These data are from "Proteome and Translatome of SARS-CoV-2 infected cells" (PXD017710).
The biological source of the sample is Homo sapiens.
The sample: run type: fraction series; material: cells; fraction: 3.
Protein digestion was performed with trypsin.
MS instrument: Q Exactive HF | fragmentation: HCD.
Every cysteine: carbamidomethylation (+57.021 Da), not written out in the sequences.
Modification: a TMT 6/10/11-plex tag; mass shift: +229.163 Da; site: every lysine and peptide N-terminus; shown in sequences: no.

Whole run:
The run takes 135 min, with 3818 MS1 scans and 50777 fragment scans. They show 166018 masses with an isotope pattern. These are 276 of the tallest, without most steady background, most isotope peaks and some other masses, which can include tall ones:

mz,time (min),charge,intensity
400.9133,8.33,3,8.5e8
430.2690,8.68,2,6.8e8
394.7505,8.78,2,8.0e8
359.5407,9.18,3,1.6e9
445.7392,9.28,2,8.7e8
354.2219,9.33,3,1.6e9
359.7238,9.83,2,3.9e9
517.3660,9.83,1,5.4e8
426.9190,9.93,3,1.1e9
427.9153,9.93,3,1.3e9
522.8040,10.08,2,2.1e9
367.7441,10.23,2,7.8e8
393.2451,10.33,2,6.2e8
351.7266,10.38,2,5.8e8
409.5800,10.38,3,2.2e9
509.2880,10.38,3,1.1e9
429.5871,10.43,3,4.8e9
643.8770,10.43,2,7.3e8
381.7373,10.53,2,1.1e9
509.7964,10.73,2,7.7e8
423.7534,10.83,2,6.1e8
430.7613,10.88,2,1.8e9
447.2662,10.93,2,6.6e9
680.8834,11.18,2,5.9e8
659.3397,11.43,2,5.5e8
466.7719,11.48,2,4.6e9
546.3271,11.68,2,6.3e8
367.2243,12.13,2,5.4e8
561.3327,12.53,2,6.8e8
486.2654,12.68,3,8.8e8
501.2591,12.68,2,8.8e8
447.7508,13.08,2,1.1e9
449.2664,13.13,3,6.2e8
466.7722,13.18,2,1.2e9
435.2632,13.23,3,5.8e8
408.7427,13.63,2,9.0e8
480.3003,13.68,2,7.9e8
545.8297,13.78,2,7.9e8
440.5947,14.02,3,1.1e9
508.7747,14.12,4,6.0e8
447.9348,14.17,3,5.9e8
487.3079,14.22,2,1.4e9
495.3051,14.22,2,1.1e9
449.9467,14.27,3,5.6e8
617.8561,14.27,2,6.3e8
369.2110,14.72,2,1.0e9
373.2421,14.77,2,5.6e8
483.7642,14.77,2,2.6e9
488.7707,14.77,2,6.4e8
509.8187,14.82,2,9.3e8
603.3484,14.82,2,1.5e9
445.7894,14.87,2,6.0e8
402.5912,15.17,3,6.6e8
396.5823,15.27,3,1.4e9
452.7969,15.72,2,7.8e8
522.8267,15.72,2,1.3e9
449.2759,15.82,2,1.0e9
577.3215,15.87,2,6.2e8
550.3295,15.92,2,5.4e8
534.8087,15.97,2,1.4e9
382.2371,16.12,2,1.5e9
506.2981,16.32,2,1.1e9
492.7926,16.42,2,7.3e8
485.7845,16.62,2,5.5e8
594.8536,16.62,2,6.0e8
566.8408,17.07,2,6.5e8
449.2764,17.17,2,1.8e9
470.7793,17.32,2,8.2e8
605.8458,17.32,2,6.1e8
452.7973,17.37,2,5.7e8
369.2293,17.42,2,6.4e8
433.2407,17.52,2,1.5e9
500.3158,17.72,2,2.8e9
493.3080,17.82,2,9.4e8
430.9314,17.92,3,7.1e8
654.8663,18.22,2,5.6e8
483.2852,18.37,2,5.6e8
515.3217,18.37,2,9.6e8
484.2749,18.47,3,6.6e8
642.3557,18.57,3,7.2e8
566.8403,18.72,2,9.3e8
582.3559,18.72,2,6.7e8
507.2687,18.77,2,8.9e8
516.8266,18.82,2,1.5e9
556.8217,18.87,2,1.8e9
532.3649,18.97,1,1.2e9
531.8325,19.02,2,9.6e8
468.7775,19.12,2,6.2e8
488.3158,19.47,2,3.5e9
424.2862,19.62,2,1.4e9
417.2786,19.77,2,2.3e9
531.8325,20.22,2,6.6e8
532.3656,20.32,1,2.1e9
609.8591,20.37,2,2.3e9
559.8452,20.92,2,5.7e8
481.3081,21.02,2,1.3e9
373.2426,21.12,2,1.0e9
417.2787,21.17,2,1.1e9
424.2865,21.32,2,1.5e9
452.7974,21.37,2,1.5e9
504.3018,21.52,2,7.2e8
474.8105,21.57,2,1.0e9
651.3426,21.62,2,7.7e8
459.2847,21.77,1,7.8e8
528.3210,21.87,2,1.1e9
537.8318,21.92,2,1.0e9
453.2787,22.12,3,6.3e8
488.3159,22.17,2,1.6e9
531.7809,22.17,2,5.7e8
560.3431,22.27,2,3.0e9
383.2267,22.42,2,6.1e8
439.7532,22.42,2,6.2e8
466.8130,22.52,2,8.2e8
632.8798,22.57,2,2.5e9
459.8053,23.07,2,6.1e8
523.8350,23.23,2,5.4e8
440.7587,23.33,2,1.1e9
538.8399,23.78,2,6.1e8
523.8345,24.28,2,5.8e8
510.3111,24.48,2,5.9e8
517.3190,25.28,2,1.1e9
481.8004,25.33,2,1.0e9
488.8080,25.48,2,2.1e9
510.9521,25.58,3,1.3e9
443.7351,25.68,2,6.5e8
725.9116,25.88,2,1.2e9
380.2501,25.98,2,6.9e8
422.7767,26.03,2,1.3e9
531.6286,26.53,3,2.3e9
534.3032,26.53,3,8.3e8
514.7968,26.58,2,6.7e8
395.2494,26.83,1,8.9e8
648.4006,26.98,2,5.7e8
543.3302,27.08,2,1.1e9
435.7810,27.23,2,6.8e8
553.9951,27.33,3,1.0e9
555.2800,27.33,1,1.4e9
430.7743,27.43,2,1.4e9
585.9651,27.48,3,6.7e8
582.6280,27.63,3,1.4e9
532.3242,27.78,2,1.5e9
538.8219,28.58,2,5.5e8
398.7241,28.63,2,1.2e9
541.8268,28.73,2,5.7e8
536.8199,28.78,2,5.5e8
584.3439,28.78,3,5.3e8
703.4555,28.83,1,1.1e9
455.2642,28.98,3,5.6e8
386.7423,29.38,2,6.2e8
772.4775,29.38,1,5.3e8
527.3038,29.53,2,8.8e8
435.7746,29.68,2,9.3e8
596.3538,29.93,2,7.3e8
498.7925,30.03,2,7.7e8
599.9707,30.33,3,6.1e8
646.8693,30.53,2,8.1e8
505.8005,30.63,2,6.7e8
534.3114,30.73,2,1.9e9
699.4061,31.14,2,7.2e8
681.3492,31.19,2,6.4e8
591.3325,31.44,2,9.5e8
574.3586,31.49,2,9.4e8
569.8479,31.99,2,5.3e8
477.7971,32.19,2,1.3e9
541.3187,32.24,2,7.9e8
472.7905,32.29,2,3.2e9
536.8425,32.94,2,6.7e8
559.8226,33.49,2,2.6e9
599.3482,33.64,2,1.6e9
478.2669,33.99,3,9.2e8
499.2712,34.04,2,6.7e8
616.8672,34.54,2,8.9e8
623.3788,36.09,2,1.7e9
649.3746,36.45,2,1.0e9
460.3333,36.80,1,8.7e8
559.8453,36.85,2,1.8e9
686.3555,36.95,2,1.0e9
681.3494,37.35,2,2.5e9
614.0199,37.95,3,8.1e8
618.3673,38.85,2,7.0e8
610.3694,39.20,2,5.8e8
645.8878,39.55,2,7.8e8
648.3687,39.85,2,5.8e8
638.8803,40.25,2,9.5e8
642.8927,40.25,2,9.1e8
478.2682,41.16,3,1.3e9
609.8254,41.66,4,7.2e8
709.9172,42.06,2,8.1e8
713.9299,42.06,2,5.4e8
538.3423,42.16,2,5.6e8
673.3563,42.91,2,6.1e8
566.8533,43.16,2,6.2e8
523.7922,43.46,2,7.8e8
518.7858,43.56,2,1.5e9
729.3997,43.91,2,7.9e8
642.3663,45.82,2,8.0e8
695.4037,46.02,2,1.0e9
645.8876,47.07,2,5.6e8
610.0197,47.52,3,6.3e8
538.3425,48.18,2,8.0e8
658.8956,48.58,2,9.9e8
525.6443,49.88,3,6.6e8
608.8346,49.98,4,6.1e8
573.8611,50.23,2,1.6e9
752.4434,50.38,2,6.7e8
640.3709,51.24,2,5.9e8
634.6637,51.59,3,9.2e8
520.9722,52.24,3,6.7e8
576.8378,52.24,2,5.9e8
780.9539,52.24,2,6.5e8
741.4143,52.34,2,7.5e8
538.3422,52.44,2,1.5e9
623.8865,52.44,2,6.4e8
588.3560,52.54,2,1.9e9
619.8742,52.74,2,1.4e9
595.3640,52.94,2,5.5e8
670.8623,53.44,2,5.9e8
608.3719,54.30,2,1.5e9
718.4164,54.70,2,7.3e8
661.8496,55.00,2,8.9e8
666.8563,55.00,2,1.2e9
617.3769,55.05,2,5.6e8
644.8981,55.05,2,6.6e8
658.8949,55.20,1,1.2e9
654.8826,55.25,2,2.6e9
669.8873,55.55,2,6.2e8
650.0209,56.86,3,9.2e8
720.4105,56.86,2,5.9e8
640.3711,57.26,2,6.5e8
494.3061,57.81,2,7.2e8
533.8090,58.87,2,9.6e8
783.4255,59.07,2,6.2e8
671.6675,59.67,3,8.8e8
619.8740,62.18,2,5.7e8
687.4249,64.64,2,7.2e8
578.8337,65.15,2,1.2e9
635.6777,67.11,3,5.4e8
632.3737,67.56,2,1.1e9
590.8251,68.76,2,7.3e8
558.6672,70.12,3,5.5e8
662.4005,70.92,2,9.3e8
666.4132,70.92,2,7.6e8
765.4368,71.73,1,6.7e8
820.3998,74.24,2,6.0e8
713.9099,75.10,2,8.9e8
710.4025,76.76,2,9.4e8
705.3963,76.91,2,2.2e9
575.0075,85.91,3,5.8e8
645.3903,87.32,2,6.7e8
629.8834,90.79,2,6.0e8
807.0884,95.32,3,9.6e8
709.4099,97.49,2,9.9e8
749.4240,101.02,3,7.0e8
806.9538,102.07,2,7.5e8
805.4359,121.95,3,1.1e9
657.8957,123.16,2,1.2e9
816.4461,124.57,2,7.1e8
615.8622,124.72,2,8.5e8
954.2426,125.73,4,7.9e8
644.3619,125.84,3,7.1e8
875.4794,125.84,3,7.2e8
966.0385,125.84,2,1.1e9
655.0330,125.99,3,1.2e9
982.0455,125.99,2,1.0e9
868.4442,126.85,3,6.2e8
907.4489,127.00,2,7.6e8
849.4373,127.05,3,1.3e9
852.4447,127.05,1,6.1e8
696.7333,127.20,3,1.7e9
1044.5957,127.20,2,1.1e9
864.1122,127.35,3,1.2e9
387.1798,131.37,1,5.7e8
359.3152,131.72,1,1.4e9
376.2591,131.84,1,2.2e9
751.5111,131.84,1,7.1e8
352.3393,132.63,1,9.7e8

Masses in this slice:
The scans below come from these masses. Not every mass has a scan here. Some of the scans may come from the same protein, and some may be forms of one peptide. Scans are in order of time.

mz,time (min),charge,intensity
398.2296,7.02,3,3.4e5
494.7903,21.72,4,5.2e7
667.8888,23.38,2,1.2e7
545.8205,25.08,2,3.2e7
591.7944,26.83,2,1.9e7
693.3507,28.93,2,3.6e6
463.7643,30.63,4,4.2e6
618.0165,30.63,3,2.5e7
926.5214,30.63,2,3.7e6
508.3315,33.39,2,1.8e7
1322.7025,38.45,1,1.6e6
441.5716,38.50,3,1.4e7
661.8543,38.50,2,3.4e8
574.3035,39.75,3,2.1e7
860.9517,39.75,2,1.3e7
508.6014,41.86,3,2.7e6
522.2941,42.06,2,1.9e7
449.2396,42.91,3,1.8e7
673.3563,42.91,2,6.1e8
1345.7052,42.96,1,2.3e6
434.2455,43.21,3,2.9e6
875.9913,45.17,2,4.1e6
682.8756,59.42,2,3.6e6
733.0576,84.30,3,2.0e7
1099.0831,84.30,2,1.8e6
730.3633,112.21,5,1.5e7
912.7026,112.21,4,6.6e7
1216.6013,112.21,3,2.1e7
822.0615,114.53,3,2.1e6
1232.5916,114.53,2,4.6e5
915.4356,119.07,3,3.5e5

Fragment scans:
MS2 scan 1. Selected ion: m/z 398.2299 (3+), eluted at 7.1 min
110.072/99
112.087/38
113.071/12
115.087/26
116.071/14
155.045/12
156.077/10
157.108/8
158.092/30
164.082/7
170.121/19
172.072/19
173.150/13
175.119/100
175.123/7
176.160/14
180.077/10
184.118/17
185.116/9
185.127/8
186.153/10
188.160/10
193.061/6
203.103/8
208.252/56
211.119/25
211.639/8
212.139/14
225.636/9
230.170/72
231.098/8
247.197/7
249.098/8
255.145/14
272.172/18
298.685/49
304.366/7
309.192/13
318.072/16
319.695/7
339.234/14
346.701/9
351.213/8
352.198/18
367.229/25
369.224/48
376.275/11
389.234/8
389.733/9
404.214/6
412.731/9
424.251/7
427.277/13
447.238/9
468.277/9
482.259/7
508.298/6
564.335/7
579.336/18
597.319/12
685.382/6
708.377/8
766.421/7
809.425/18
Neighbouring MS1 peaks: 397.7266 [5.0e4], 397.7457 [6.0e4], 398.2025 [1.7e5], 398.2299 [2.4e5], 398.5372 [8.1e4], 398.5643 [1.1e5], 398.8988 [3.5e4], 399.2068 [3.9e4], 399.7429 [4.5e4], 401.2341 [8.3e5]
Fragment assignments:
ion	m/z
y1	175.119
y2	272.172
y3	369.224
y3²⁺	185.116
y5²⁺	298.685
b1	367.229
b1²⁺	184.118
b2	468.277
b3	597.319
b5²⁺	412.731
y1-H2O	157.108
y1-NH3	158.092
y2-NH3	255.145
y3-H2O	351.213
y3-NH3	352.198
y4-NH3	508.298
y5-NH3	579.336
y6-NH3	708.377
y7-NH3	809.425
b2-H2O²⁺	225.636
a1	339.234
int TE-CO	203.103
int TE	231.098
imm. H	110.072
imm. R-NH3	112.087
intact tag	230.170
Best match: HTEARPPR (very strong)
Protein: Coronin-7 (CORO7, P57737)

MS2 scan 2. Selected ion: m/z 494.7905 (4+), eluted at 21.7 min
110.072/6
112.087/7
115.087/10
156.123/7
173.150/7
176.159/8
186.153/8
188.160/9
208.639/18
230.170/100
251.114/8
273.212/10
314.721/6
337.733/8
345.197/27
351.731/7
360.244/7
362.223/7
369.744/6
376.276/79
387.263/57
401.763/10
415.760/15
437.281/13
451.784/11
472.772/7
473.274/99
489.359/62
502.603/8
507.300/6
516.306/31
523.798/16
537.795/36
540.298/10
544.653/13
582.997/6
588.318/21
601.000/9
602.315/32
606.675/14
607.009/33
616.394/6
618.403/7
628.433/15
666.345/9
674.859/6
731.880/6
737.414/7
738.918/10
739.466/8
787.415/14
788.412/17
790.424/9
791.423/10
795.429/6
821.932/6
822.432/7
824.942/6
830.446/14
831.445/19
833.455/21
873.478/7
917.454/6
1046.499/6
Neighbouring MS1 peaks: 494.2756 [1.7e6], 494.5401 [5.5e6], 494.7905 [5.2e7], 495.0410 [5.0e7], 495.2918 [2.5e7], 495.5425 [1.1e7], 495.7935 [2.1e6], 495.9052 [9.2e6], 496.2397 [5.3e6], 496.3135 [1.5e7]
Fragment assignments:
ion	m/z
y1	376.276
y2	489.359
y4²⁺	387.263
y5²⁺	451.784
y6²⁺	516.306
y9³⁺	544.653
b1	345.197
b2²⁺	351.731
b3²⁺	415.760
b4²⁺	473.274
b5²⁺	537.795
b6²⁺	602.315
b7²⁺	666.345
y3-NH3	628.433
y3-NH3²⁺	314.721
y6-H2O²⁺	507.300
imm. R-NH3	112.087
intact tag	230.170
Best match: DKQDEEQRLK (very strong)
Protein: Calreticulin (CALR, P27797)

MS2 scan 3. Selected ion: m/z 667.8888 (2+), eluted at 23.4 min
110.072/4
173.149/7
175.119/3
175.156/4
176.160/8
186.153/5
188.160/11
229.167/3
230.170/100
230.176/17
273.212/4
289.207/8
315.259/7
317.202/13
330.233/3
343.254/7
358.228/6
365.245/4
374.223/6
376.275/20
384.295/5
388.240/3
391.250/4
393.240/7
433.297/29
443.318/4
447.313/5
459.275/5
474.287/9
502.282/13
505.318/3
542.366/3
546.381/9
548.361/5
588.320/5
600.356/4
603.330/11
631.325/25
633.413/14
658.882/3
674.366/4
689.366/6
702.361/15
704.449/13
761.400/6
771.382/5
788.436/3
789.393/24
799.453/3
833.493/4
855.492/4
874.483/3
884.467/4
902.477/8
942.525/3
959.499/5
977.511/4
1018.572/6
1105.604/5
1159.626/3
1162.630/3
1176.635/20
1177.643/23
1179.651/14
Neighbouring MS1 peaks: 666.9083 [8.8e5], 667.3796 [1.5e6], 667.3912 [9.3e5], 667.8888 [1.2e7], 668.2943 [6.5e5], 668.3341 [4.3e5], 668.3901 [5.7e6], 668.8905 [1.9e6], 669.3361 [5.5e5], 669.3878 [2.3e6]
Fragment assignments:
ion	m/z
y1	376.275
y2	433.297
y3	546.381
y4	633.413
y5	704.449
y6	833.493
y8	1018.572
b1	317.202
b2	374.223
b3	502.282
b4	631.325
b5	702.361
b6	789.393
b7	902.477
b8	959.499
b6-H2O	771.382
b7-H2O	884.467
a1	289.207
a3	474.287
a4	603.330
a5	674.366
a6	761.400
a7	874.483
precursor-H2O²⁺	658.882
intact tag	230.170
Best match: SGQEASIGK (very strong)
Protein: CWF19-like protein 1 (CWF19L1, Q69YN2)

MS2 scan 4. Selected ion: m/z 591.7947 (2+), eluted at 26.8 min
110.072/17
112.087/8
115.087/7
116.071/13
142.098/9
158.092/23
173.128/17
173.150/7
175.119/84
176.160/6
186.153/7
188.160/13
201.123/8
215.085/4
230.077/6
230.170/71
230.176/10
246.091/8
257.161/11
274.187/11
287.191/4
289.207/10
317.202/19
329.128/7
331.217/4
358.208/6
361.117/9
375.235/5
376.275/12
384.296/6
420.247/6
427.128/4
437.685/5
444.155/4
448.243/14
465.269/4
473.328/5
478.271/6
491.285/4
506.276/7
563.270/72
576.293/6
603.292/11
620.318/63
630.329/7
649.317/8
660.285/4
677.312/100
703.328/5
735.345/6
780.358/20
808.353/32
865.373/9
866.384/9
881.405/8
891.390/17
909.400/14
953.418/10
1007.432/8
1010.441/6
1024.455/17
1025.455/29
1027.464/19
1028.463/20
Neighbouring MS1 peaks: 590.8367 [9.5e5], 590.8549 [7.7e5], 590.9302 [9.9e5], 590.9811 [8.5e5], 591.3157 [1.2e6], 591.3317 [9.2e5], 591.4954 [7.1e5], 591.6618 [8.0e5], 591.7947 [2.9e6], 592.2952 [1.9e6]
Fragment assignments:
ion	m/z
y1	175.119
y2	274.187
y3	375.235
y4	506.276
y5	620.318
y6	735.345
y7	866.384
b1	317.202
b2	448.243
b3	563.270
b4	677.312
b5	808.353
b6	909.400
y1-NH3	158.092
y2-NH3	257.161
y3-NH3	358.208
y5-NH3	603.292
b4-NH3	660.285
b6-H2O	891.390
a1	289.207
a2	420.247
a4	649.317
a5	780.358
a6	881.405
int TV-CO	173.128
int TV	201.123
int DN	230.077
int NM	246.091
int MDN	361.117
imm. R-NH3	112.087
intact tag	230.170
Best match: SMDNMTVR (very strong)
Protein: Adrenodoxin, mitochondrial (FDX1, P10109)

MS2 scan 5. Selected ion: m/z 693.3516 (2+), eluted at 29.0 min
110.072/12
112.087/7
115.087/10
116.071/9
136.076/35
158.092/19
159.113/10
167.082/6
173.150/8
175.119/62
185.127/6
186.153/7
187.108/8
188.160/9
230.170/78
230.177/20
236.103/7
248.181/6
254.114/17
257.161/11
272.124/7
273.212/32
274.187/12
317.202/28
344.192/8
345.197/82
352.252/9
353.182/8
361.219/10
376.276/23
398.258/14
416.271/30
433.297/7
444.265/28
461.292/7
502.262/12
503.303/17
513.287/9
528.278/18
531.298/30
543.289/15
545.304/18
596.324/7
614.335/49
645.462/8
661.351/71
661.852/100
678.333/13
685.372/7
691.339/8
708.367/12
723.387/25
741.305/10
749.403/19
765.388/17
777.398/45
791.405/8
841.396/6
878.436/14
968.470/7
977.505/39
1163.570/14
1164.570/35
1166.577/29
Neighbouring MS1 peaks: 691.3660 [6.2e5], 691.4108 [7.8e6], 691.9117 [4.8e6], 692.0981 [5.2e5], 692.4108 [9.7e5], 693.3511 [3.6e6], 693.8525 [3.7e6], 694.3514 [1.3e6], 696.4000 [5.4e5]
Fragment assignments:
ion	m/z
y1	175.119
y2	274.187
y3	361.219
y5	545.304
y6	708.367
b1	345.197
b2	444.265
b3	531.298
b4	678.333
b5	841.396
y1-NH3	158.092
y2-NH3	257.161
y3-NH3	344.192
y5-NH3	528.278
y6-NH3	691.339
y7-CH4SO	791.405
y8-CH4SO	878.436
y9-CH4SO	977.505
b3-H2O	513.287
b4-CH4SO	614.335
b5-CH4SO	777.398
a1	317.202
a2	416.271
a3	503.303
precursor-CH4SO²⁺	661.351
int PSS-H2O	254.114
int PSS	272.124
imm. R-NH3	112.087
imm. Y	136.076
intact tag	230.170
precursor-CH4SO²⁺ iso1	661.852
Best match: DVSM[+15.9949]YPSSVR (very strong)
Protein: Homeobox protein CDX-2 (CDX2, Q99626)

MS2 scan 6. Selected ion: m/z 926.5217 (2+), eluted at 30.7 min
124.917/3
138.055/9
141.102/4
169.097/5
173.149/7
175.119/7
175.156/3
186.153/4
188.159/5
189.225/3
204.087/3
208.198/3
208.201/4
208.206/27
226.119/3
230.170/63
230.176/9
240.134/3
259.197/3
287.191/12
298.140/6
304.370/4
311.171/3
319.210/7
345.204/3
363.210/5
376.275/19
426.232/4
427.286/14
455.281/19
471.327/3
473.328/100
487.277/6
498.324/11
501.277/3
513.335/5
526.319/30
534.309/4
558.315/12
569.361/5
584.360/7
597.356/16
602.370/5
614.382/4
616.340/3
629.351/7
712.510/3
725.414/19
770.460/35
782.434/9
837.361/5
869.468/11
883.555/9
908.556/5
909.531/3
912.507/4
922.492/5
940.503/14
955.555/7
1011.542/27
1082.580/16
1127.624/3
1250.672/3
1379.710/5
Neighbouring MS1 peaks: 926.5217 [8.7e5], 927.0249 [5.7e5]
Fragment assignments:
ion	m/z
y1	376.275
y2	473.328
y3	602.370
y5	770.460
y10	1127.624
b1	287.191
b3	455.281
b4	526.319
b5	597.356
b6	725.414
b7	782.434
b8	869.468
b9	940.503
b10	1011.542
b11	1082.580
b13	1250.672
b14	1379.710
y3-H2O	584.360
b9-H2O	922.492
a1	259.197
a3	427.286
a4	498.324
a5	569.361
a9	912.507
int PA-CO	141.102
int PA	169.097
int PAA	240.134
int PAE	298.140
int PAAA	311.171
intact tag	230.170
Best match: GPAAAQGSAAAPAEPK (very strong)
Protein: Ubiquilin-2 (UBQLN2, Q9UHD9)

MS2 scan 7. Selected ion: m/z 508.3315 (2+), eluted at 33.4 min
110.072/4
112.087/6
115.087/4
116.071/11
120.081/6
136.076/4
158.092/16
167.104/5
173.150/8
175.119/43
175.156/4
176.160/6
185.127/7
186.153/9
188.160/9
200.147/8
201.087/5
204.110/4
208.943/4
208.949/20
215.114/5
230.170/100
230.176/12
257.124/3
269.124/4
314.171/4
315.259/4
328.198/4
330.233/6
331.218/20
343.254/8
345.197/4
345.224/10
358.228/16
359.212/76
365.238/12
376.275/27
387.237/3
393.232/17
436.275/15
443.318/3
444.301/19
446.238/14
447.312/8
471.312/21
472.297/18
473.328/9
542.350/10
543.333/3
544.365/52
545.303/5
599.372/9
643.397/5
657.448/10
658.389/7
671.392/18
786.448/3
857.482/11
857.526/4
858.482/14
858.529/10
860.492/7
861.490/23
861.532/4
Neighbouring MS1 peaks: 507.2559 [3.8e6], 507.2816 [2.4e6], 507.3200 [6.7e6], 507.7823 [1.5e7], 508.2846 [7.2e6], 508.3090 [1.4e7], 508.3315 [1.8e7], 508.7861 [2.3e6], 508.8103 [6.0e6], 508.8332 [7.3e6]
Fragment assignments: no assignments
Best match: no reliable match

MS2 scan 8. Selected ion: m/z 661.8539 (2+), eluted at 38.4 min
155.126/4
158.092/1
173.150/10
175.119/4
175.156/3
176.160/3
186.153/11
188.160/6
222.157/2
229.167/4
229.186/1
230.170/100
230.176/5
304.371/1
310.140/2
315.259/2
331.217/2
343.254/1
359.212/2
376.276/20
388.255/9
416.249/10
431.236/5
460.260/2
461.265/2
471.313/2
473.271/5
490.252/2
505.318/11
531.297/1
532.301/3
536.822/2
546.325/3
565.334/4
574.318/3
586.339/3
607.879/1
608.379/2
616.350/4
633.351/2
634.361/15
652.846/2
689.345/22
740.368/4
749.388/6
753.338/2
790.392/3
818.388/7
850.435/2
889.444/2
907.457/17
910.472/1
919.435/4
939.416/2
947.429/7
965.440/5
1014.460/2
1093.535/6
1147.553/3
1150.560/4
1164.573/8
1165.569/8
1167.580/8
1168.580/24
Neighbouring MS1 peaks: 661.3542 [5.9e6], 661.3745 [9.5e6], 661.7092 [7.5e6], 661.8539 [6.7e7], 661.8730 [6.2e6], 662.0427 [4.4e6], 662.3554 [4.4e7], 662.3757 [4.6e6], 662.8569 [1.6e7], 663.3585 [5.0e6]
Fragment assignments:
ion	m/z
y1	376.276
y2	505.318
y3	634.361
y4	749.388
y5	850.435
y6	907.457
b1	416.249
b2	473.271
b3	574.318
b4	689.345
b5	818.388
b6	947.429
y3-H2O	616.350
y6-H2O	889.444
a1	388.255
a3	546.325
a5	790.392
a6	919.435
precursor-H2O²⁺	652.846
intact tag	230.170
Best match: WGTDEEK (very strong)
Protein: Annexin A5 (ANXA5, P08758)

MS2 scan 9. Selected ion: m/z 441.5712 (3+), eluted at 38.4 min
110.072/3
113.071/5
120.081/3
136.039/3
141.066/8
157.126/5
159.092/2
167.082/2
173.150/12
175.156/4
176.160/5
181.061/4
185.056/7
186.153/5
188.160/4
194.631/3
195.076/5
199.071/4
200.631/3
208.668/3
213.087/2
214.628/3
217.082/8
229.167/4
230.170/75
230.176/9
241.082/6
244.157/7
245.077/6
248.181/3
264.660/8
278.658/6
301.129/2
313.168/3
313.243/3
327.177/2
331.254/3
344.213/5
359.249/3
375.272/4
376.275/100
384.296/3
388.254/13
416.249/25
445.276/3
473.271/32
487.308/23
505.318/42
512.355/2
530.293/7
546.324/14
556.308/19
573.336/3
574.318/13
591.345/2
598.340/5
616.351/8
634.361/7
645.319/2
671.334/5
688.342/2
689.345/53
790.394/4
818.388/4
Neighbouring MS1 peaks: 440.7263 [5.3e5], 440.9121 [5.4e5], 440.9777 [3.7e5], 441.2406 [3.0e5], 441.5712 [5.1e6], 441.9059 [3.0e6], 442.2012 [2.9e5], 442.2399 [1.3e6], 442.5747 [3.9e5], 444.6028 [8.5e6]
The same neutral mass as scan 8, at another charge and at about the same time. Recurring here: that scan's b1, b2, b3, b4, b5, y1, y2 and y3.
Fragment assignments:
ion	m/z
y1	376.275
y2	505.318
y3	634.361
b1	416.249
b2	473.271
b3	574.318
b4	689.345
b5	818.388
y1-NH3	359.249
y2-H2O	487.308
y2-H2O²⁺	244.157
y3-H2O	616.351
b3-H2O	556.308
b4-H2O	671.334
a1	388.254
a2	445.276
a3	546.324
a5	790.394
int TD-H2O	199.071
int TD	217.082
int DE	245.077
imm. W	159.092
intact tag	230.170
Best match: WGTDEEK (very strong)
Protein: Annexin A5 (ANXA5, P08758)

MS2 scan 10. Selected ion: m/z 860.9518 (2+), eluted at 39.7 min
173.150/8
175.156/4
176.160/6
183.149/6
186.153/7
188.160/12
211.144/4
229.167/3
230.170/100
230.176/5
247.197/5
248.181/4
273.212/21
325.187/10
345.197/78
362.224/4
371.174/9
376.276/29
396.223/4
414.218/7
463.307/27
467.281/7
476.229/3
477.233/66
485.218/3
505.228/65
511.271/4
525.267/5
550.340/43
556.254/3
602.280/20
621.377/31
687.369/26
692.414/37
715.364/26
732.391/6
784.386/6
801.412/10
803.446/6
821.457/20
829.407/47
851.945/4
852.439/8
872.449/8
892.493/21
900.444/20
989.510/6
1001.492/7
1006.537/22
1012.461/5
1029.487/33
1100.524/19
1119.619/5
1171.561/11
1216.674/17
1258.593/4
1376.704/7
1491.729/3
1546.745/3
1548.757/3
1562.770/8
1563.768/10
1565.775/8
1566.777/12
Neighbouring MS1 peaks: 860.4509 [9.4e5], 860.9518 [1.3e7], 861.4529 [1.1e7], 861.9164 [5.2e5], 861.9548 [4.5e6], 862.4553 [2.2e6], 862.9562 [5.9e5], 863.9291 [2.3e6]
Fragment assignments:
ion	m/z
y1	376.276
y2	463.307
y3	550.340
y4	621.377
y5	692.414
y6	821.457
y7	892.493
y8	1006.537
y9	1119.619
y10	1216.674
y11	1376.704
b1	345.197
b2	505.228
b3	602.280
b4	715.364
b5	829.407
b6	900.444
b7	1029.487
b8	1100.524
b9	1171.561
b10	1258.593
y6-H2O	803.446
y8-NH3	989.510
b7-NH3	1012.461
a2	477.233
a4	687.369
a5	801.412
a6	872.449
a7	1001.492
precursor-H2O²⁺	851.945
precursor-NH3²⁺	852.439
int PL-CO	183.149
int PL	211.144
int PLN	325.187
int CPL	371.174
int PLNA	396.223
int CPLN	485.218
int PLNAE	525.267
intact tag	230.170
Best match: DCPLNAEAASSK (very strong)
Protein: AP-1 complex subunit beta-1 (AP1B1, Q10567)

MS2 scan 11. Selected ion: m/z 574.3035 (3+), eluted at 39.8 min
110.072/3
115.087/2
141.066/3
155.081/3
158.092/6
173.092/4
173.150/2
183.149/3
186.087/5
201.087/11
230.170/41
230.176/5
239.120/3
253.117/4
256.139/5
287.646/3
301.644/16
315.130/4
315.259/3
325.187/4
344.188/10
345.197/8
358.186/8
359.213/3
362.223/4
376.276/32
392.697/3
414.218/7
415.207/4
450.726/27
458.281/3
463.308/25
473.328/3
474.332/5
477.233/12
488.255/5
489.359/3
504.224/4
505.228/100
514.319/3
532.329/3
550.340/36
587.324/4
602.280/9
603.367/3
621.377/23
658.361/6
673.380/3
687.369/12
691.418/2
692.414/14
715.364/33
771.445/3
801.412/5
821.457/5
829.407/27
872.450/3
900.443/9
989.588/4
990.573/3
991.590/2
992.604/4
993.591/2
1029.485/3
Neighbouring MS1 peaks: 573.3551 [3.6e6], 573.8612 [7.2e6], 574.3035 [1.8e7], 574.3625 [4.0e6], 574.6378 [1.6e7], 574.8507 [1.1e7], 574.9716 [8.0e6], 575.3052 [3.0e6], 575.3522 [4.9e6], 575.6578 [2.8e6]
Same neutral mass as scan 10, at another charge and at about the same time. Shared peaks include that scan's b6, b7, y1, y2, y3, y4, y5 and y6.
Fragment assignments:
ion	m/z
y1	376.276
y2	463.308
y3	550.340
y4	621.377
y5	692.414
y6	821.457
b1	345.197
b2	505.228
b3	602.280
b4	715.364
b5	829.407
b6	900.443
b7	1029.485
y3-H2O	532.329
y4-H2O	603.367
a2	477.233
a4	687.369
a5	801.412
a6	872.450
int NA-CO	158.092
int AE-CO	173.092
int NA	186.087
int AE	201.087
int NAE	315.130
int PLN	325.187
intact tag	230.170
Best match: DCPLNAEAASSK (very strong)
Protein: AP-1 complex subunit beta-1 (AP1B1, Q10567)

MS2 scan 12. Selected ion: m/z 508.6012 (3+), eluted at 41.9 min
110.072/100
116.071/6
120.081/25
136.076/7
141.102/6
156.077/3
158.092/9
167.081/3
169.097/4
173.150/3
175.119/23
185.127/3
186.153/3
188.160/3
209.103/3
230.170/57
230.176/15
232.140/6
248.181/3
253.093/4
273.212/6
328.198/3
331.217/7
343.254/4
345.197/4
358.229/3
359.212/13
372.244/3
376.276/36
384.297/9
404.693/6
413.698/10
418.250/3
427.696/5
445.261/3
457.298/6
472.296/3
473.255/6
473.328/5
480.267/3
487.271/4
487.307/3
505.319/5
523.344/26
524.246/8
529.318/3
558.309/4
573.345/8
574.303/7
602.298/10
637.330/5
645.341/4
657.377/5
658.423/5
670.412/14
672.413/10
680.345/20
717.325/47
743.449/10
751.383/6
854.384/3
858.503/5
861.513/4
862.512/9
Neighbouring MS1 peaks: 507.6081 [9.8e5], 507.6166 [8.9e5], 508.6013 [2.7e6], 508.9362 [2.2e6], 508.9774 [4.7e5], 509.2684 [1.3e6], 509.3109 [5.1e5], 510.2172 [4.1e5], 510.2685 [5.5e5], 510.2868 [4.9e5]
Fragment assignments:
ion	m/z
y1	376.276
y2	523.344
y3	670.412
b1	359.212
b2	473.255
b3	602.298
b4	717.325
b5	854.384
b5²⁺	427.696
a1	331.217
a2	445.261
a3	574.303
int DH	253.093
imm. H	110.072
imm. F	120.081
intact tag	230.170
Best match: ENEDHFFK (very strong)
Protein: Protein FAM118A (FAM118A, Q9NWS6)

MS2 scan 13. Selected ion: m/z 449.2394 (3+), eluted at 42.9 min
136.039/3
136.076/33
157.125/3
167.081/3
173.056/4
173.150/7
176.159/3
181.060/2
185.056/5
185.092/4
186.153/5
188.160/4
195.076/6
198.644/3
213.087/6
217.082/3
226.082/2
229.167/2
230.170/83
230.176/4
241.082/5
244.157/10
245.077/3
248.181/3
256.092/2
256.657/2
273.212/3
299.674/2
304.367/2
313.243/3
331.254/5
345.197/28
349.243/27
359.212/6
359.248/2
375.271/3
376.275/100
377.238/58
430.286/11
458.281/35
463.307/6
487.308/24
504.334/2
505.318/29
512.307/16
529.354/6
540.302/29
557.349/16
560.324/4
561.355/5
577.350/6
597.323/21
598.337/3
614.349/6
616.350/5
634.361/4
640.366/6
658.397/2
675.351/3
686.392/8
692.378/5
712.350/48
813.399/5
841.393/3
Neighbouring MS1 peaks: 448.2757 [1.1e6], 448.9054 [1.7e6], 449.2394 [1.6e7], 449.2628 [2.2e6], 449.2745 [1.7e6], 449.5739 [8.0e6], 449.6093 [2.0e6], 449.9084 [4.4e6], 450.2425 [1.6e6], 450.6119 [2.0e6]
Fragment assignments:
ion	m/z
y1	376.275
y2	505.318
y3	634.361
b1	377.238
b2	540.302
b3	597.323
b4	712.350
b5	841.393
y1-NH3	359.248
y2-H2O	487.308
y2-H2O²⁺	244.157
y3-H2O	616.350
a1	349.243
a2	512.307
a5	813.399
int GD	173.056
int DE-CO	217.082
int DE	245.077
imm. Y	136.076
intact tag	230.170
Best match: FYGDEEK (very strong)
Protein: Calreticulin (CALR, P27797)

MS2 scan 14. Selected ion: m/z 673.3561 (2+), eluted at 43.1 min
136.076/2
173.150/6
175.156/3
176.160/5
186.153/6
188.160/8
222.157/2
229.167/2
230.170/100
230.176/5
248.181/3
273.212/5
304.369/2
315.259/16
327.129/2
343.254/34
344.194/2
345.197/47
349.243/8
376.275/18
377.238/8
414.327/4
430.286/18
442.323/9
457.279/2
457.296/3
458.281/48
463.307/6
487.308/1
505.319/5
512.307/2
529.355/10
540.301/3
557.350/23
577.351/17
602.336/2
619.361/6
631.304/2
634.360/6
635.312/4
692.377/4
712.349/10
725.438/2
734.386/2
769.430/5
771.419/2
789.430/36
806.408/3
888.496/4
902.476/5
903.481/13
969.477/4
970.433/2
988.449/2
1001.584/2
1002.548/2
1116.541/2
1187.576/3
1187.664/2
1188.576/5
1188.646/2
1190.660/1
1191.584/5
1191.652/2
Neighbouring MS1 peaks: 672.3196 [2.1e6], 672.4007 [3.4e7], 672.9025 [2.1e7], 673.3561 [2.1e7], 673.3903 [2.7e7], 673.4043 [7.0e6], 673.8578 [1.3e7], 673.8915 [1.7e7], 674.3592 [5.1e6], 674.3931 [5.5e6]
The same neutral mass as scan 13, in a different charge state and at about the same time. Shared peaks include scan 13's b1, b2, b4, y1, y2 and y3.
Fragment assignments:
ion	m/z
y1	376.275
y2	505.319
y3	634.360
y5	806.408
y6	969.477
b1	377.238
b2	540.301
b4	712.349
b6	970.433
y2-H2O	487.308
a1	349.243
a2	512.307
imm. Y	136.076
intact tag	230.170
Best match: FYGDEEK (strong)
Protein: Calreticulin (CALR, P27797)
Further peaks fit a co-eluting peptide: LVPADNEK, charge 2, m/z 672.40; its peaks: b2 442.323, y3 619.361, b5 725.438, y4 734.386, y6 902.476

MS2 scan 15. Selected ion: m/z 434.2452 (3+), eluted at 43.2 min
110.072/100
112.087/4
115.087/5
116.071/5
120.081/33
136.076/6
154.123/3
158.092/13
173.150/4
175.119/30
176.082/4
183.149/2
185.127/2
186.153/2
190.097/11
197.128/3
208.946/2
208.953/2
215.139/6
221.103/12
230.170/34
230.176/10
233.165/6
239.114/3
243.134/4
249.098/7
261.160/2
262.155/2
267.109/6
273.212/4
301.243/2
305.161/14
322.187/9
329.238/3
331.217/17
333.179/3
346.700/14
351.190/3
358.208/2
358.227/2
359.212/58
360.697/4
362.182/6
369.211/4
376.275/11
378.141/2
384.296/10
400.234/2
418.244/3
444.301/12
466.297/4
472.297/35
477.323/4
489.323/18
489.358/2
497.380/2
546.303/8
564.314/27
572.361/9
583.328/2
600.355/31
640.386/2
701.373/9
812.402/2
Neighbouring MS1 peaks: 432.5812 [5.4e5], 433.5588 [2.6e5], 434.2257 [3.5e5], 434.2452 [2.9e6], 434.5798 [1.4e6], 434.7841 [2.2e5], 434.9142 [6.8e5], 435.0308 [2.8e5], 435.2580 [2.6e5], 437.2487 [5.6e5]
Fragment assignments:
ion	m/z
y1	175.119
y2	322.187
y4	564.314
y5	701.373
y5²⁺	351.190
b1	359.212
b2	472.297
b3	600.355
b4²⁺	369.211
y1-NH3	158.092
y2-NH3	305.161
y3-NH3	418.244
y4-H2O	546.303
y6-NH3	812.402
b3-NH3	583.328
b4-NH3²⁺	360.697
a1	331.217
a2	444.301
a3	572.361
int EL-CO	215.139
int LF-CO	233.165
int HE-CO	239.114
int EL	243.134
int HE-H2O	249.098
int LF	261.160
int HE	267.109
imm. H	110.072
imm. R-NH3	112.087
imm. F	120.081
intact tag	230.170
Best match: ELQHELFR (very strong)
Protein: Kinesin-like protein KIF14 (KIF14, Q15058)

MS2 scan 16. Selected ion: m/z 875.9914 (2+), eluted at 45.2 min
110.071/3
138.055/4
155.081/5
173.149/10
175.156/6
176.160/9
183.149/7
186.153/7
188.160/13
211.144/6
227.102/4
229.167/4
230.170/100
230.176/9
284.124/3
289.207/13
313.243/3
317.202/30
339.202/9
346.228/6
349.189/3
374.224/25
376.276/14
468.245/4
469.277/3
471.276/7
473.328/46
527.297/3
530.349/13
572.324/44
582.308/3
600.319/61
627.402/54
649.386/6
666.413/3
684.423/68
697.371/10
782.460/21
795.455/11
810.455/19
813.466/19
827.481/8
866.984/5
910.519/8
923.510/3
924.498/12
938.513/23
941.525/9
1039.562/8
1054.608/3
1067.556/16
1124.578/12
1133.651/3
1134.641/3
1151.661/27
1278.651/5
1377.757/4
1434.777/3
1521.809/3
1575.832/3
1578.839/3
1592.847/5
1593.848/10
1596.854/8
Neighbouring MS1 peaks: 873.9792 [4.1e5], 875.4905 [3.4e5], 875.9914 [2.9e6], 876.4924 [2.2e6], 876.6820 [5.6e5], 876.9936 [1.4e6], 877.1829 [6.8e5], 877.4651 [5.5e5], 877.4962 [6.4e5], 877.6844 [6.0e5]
Fragment assignments:
ion	m/z
y1	376.276
y2	473.328
y3	530.349
y4	627.402
y5	684.423
y6	813.466
y7	941.525
y8	1054.608
y9	1151.661
y11	1377.757
y12	1434.777
b1	317.202
b2	374.224
b3	471.276
b4	600.319
b5	697.371
b6	810.455
b7	938.513
b8	1067.556
b9	1124.578
b11	1278.651
y6-H2O	795.455
y7-H2O	923.510
y7-NH3	924.498
y9-H2O	1133.651
y9-NH3	1134.641
b4-H2O	582.308
a1	289.207
a2	346.228
a4	572.324
a6	782.460
a7	910.519
a8	1039.562
precursor-H2O²⁺	866.984
int GP	155.081
int PL-CO	183.149
int PL	211.144
int PE	227.102
int GPE	284.124
int PLQ	339.202
int EPLQ	468.245
intact tag	230.170
Best match: SGPEPLQEGPGPK (very strong)
Protein: Coronin-7 (CORO7, P57737)

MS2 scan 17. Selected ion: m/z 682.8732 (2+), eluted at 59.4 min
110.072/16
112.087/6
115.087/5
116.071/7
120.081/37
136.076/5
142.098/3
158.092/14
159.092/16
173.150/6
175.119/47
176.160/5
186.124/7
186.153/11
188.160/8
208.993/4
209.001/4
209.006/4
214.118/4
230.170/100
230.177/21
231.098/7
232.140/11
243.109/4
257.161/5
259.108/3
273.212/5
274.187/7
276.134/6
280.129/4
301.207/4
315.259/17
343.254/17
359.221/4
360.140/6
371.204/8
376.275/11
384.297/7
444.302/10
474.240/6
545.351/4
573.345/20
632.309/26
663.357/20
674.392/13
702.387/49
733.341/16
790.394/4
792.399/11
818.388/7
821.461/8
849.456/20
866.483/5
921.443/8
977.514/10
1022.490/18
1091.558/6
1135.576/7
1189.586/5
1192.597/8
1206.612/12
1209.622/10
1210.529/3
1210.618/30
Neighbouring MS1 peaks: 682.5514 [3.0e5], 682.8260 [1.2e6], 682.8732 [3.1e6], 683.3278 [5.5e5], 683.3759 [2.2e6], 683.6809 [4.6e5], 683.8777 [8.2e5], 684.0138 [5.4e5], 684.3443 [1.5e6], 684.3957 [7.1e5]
Fragment assignments:
ion	m/z
y1	175.119
y2	274.187
y5	663.357
y6	792.399
y7	921.443
y8	1022.490
b1	343.254
b2	444.302
b3	573.345
b4	702.387
b5	849.456
b6	977.514
b7	1091.558
y1-NH3	158.092
y2-NH3	257.161
y3-NH3	371.204
a1	315.259
a3	545.351
a4	674.392
a5	821.461
int NV-CO	186.124
int NV	214.118
int TE	231.098
int QN	243.109
int FQ	276.134
int TEE	360.140
imm. R-NH3	112.087
imm. F	120.081
intact tag	230.170
Best match: LTEEFQNVR (very strong)
Protein: rRNA methyltransferase 2, mitochondrial (MRM2, Q9UI43)

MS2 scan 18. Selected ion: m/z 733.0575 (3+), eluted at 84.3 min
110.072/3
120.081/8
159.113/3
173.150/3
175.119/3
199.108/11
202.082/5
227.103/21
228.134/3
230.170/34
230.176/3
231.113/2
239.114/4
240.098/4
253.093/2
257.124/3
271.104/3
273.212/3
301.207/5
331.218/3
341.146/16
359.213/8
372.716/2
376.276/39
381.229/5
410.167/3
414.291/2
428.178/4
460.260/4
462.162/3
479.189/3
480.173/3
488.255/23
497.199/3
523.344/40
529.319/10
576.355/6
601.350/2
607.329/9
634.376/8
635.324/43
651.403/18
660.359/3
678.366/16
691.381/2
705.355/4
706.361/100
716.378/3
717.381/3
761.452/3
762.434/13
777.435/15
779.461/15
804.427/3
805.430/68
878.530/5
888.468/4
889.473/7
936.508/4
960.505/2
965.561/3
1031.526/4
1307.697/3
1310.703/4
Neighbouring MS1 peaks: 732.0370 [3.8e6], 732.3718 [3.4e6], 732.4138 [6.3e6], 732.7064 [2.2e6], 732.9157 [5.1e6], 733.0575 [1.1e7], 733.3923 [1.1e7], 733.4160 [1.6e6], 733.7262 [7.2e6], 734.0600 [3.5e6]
Fragment assignments:
ion	m/z
y1	376.276
y2	523.344
y3	651.403
y4	779.461
y5	878.530
y6	965.561
b1	359.213
b2	488.255
b3	635.324
b4	706.361
b5	805.430
b7	1031.526
y3-NH3	634.376
y4-H2O	761.452
y4-NH3	762.434
a1	331.218
a2	460.260
a3	607.329
a4	678.366
a5	777.435
int PE-CO	199.108
int NS	202.082
int PE	227.103
int VQ	228.134
int QQ	257.124
int PEN	341.146
int PENS	428.178
imm. F	120.081
intact tag	230.170
Best match: EEFAVPENSSVQQFK (very strong)
Protein: Ubiquilin-2 (UBQLN2, Q9UHD9) (or a close relative)

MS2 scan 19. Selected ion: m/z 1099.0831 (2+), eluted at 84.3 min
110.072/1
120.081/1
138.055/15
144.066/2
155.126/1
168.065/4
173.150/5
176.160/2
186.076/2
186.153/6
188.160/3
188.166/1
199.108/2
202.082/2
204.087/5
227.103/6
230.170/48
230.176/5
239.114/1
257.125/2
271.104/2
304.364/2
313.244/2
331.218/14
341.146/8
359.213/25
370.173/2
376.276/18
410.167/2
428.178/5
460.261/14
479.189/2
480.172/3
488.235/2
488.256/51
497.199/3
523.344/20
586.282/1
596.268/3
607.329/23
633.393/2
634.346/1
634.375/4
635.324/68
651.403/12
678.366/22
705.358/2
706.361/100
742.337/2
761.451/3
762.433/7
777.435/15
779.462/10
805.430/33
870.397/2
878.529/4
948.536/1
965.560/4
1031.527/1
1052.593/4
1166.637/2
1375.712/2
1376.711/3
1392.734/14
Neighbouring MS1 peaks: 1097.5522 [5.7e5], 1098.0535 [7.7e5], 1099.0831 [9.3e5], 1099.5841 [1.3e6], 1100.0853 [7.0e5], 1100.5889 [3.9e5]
The same neutral mass as scan 18, in a different charge state and at about the same time. The peaks in common include that scan's b5, b7, y1, y2, y3, y4, y5 and y6.
Fragment assignments:
ion	m/z
y1	376.276
y2	523.344
y3	651.403
y4	779.462
y5	878.529
y6	965.560
y7	1052.593
y8	1166.637
y10	1392.734
b1	359.213
b2	488.256
b3	635.324
b4	706.361
b5	805.430
b7	1031.527
y3-H2O	633.393
y3-NH3	634.375
y4-H2O	761.451
y4-NH3	762.433
y6-NH3	948.536
y10-NH3	1375.712
a1	331.218
a2	460.261
a3	607.329
a4	678.366
a5	777.435
int PE-CO	199.108
int NS	202.082
int PE	227.103
int QQ	257.125
int PEN	341.146
int PENS	428.178
imm. F	120.081
intact tag	230.170
y10-NH3 iso1	1376.711
Best match: EEFAVPENSSVQQFK (very strong)
Protein: Ubiquilin-2 (UBQLN2, Q9UHD9) (or a close relative)

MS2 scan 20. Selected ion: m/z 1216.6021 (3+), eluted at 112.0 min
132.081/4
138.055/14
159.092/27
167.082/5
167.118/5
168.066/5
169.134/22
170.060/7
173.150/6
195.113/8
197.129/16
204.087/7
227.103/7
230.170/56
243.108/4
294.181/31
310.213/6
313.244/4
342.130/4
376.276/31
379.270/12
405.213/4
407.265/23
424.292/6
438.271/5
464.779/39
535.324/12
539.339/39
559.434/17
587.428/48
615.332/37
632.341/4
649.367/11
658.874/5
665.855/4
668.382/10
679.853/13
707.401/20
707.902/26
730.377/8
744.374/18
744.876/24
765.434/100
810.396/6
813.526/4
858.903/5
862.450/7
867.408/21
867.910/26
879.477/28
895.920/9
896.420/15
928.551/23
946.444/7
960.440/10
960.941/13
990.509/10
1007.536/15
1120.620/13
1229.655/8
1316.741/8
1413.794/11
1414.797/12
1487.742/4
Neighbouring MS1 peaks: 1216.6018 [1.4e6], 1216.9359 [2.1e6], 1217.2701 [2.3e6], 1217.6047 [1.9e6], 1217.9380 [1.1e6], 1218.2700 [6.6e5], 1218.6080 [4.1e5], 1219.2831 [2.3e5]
Fragment assignments:
ion	m/z
y1	376.276
y2	539.339
y3	668.382
y4	765.434
y5	879.477
y6	1007.536
y7	1120.620
y9	1316.741
y9²⁺	658.874
y10	1413.794
y10²⁺	707.401
b1	587.428
b3	813.526
b3²⁺	407.265
b4	928.551
b4²⁺	464.779
b6	1229.655
b6²⁺	615.332
b7²⁺	679.853
b8	1487.742
b8²⁺	744.374
b10²⁺	867.408
b11²⁺	895.920
b12²⁺	960.440
y5-NH3	862.450
y6-NH3	990.509
b10-NH3²⁺	858.903
a1	559.434
int PP-CO	167.118
int PV-CO	169.134
int PP	195.113
int PV	197.129
int PE	227.103
int QN	243.108
int PPV	294.181
int PVI	310.213
int PED	342.130
int PVIQ	438.271
int PPVIQ	535.324
int PPVIQN	649.367
imm. W	159.092
intact tag	230.170
y10²⁺ iso1	707.902
b8²⁺ iso1	744.876
b10²⁺ iso1	867.910
b11²⁺ iso1	896.420
b12²⁺ iso1	960.941
y10 iso1	1414.797
Best match: KPEDWDEEMDGEWEPPVIQNPEYK (very strong)
Protein: Calreticulin (CALR, P27797)

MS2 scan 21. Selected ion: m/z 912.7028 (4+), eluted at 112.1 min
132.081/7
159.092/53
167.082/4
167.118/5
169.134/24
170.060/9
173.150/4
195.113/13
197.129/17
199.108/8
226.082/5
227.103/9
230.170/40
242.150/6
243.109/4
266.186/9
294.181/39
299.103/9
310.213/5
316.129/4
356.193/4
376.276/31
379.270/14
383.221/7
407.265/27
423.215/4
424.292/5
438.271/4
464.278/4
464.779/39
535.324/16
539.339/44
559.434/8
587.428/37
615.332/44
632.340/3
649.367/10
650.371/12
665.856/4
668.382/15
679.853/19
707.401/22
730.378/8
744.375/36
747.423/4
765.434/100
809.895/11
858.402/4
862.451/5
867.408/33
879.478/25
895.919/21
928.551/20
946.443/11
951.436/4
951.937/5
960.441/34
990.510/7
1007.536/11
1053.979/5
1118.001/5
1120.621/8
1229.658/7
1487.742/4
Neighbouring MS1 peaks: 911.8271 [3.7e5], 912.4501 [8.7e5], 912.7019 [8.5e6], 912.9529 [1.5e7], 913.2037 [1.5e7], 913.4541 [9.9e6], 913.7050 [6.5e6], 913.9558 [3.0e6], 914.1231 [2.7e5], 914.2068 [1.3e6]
The same neutral mass as scan 20, at another charge and at about the same time. Shared peaks include that scan's y1, y2, y3, y4, y5, y6, y7 and y10²⁺.
Fragment assignments:
ion	m/z
y1	376.276
y2	539.339
y3	668.382
y4	765.434
y4²⁺	383.221
y5	879.478
y6	1007.536
y7	1120.621
y10²⁺	707.401
b1	587.428
b3²⁺	407.265
b4	928.551
b4²⁺	464.779
b6	1229.658
b6²⁺	615.332
b7²⁺	679.853
b8	1487.742
b8²⁺	744.375
b9²⁺	809.895
b10²⁺	867.408
b11²⁺	895.919
b12²⁺	960.441
b14²⁺	1118.001
y3-H2O	650.371
y4-H2O	747.423
y5-NH3	862.451
y6-NH3	990.510
b10-H2O²⁺	858.402
b12-H2O²⁺	951.436
a1	559.434
int PP-CO	167.118
int PV-CO	169.134
int PP	195.113
int PV	197.129
int PE-CO	199.108
int PE	227.103
int IQ	242.150
int QN	243.109
int PPV	294.181
int PVI	310.213
int EW	316.129
int IQN	356.193
int PVIQ	438.271
int PPVIQ	535.324
int PPVIQN	649.367
imm. W	159.092
intact tag	230.170
b12-H2O²⁺ iso1	951.937
Best match: KPEDWDEEMDGEWEPPVIQNPEYK (very strong)
Protein: Calreticulin (CALR, P27797)

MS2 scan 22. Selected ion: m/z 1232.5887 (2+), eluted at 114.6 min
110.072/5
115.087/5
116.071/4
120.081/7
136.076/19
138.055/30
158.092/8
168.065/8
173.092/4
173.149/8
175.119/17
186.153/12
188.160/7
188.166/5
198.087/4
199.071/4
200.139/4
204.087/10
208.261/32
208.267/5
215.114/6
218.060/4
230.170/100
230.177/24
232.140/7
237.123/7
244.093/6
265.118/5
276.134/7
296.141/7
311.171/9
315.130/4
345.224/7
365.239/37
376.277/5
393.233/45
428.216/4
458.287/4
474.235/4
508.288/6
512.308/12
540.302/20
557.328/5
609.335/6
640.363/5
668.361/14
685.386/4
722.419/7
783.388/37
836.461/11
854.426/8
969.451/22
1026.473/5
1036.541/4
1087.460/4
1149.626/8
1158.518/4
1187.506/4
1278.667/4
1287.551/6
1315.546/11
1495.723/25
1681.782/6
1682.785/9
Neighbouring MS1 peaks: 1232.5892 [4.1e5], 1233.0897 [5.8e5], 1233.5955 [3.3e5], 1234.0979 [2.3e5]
Fragment assignments:
ion	m/z
y1	175.119
y2	232.140
y3	345.224
y4	508.288
y5	609.335
y6	722.419
y7	836.461
y9	1036.541
y10	1149.626
y11	1278.667
y13	1495.723
y15	1681.782
b1	393.233
b2	540.302
b3	668.361
b4	783.388
b5	854.426
b6	969.451
b7	1026.473
b9	1315.546
y1-NH3	158.092
y2-NH3	215.114
a1	365.239
a2	512.308
a3	640.363
a9	1287.551
int GC	218.060
int TY-CO	237.123
int QD	244.093
int TY	265.118
int FQ	276.134
int QDA	315.130
int LAEN	428.216
imm. F	120.081
imm. Y	136.076
intact tag	230.170
y15 iso1	1682.785
Best match: YFQDADGCELAENITYLGR (very strong)
Protein: CWF19-like protein 1 (CWF19L1, Q69YN2)

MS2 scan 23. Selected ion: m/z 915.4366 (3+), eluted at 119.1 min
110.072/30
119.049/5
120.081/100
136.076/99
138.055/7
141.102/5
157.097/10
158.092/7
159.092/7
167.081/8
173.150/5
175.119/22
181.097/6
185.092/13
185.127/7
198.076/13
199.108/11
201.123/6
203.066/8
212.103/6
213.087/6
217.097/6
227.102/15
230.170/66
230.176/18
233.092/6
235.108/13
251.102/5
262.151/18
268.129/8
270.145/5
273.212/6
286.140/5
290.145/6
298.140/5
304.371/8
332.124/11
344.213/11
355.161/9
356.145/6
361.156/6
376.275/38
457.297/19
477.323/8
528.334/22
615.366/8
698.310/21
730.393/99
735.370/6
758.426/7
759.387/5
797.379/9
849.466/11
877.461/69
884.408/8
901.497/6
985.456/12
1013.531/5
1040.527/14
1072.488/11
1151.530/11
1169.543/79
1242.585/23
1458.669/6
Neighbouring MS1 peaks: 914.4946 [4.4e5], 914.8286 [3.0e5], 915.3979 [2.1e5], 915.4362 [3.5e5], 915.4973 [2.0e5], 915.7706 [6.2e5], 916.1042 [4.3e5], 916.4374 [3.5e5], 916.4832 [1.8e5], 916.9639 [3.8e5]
Fragment assignments:
ion	m/z
y1	175.119
y2	262.151
y6	698.310
y7	797.379
y8	884.408
y9	985.456
y10	1072.488
y11	1169.543
b1	344.213
b2	457.297
b3	528.334
b4	615.366
b5	730.393
b6	877.461
b7	1040.527
b9	1242.585
y1-NH3	158.092
y11-H2O	1151.530
b11-H2O	1458.669
a6	849.466
int VG	157.097
int PS-H2O	167.081
int PS	185.092
int LA	185.127
int SD	203.066
int FS-H2O	217.097
int YS-H2O	233.092
int FS	235.108
int YS	251.102
int PST-H2O	268.129
int PST	286.140
imm. F	120.081
imm. Y	136.076
intact tag	230.170
Best match: NLASDFYSDFSVPSTSVGSYESR (very strong)
Protein: Kinesin-like protein KIF14 (KIF14, Q15058)

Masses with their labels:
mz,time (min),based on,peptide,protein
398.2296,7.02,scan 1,HTEARPPR,CORO7
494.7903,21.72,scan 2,DKQDEEQRLK,CALR
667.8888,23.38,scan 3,SGQEASIGK,CWF19L1
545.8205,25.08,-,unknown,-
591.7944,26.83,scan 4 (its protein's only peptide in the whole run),SMDNMTVR,FDX1 (rests on one peptide)
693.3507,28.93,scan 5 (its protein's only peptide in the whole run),DVSM[+15.9949]YPSSVR,CDX2 (rests on one peptide)
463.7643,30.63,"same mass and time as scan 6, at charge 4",GPAAAQGSAAAPAEPK,UBQLN2
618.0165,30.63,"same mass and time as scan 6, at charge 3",GPAAAQGSAAAPAEPK,UBQLN2
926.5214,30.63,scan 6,GPAAAQGSAAAPAEPK,UBQLN2
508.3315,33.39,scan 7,unknown,-
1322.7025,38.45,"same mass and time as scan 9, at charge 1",WGTDEEK,ANXA5
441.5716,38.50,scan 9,WGTDEEK,ANXA5
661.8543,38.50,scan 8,WGTDEEK,ANXA5
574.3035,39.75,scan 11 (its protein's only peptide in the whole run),DCPLNAEAASSK,AP1B1 (rests on one peptide)
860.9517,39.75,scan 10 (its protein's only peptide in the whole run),DCPLNAEAASSK,AP1B1 (rests on one peptide)
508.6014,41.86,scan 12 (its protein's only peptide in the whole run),ENEDHFFK,FAM118A (rests on one peptide)
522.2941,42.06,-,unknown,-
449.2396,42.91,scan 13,FYGDEEK,CALR
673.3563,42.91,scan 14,FYGDEEK,CALR
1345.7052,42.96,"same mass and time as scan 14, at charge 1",FYGDEEK,CALR
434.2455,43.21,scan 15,ELQHELFR,KIF14
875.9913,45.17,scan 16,SGPEPLQEGPGPK,CORO7
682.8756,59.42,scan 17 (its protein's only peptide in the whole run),LTEEFQNVR,MRM2 (rests on one peptide)
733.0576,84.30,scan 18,EEFAVPENSSVQQFK,UBQLN2 (or a close relative)
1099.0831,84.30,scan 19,EEFAVPENSSVQQFK,UBQLN2 (or a close relative)
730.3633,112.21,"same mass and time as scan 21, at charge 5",KPEDWDEEMDGEWEPPVIQNPEYK,CALR
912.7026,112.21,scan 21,KPEDWDEEMDGEWEPPVIQNPEYK,CALR
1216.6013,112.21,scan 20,KPEDWDEEMDGEWEPPVIQNPEYK,CALR
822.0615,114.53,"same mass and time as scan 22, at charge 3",YFQDADGCELAENITYLGR,CWF19L1
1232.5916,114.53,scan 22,YFQDADGCELAENITYLGR,CWF19L1
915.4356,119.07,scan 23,NLASDFYSDFSVPSTSVGSYESR,KIF14

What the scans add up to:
- Scans 1 and 16: 2 peptides of Coronin-7 (CORO7, P57737). These scans cover residues 11-18 and 668-680 of its 925 residues.
- Scans 2, 13, 14, 20 and 21: 3 peptides of Calreticulin (CALR, P27797). These scans cover residues 56-62, 249-272 and 359-368 of its 417 residues.
- Scans 3 and 22: 2 peptides of CWF19-like protein 1 (CWF19L1, Q69YN2). These scans cover residues 80-98 and 269-277 of its 538 residues.
- Scans 6, 18 and 19: 2 peptides of Ubiquilin-2 (UBQLN2, Q9UHD9). These scans cover residues 16-31 and 44-58 of its 624 residues. 1 of the peptides could also come from a close relative.
- Scans 15 and 23: 2 peptides of Kinesin-like protein KIF14 (KIF14, Q15058). These scans cover residues 1438-1445 and 1540-1562 of its 1648 residues.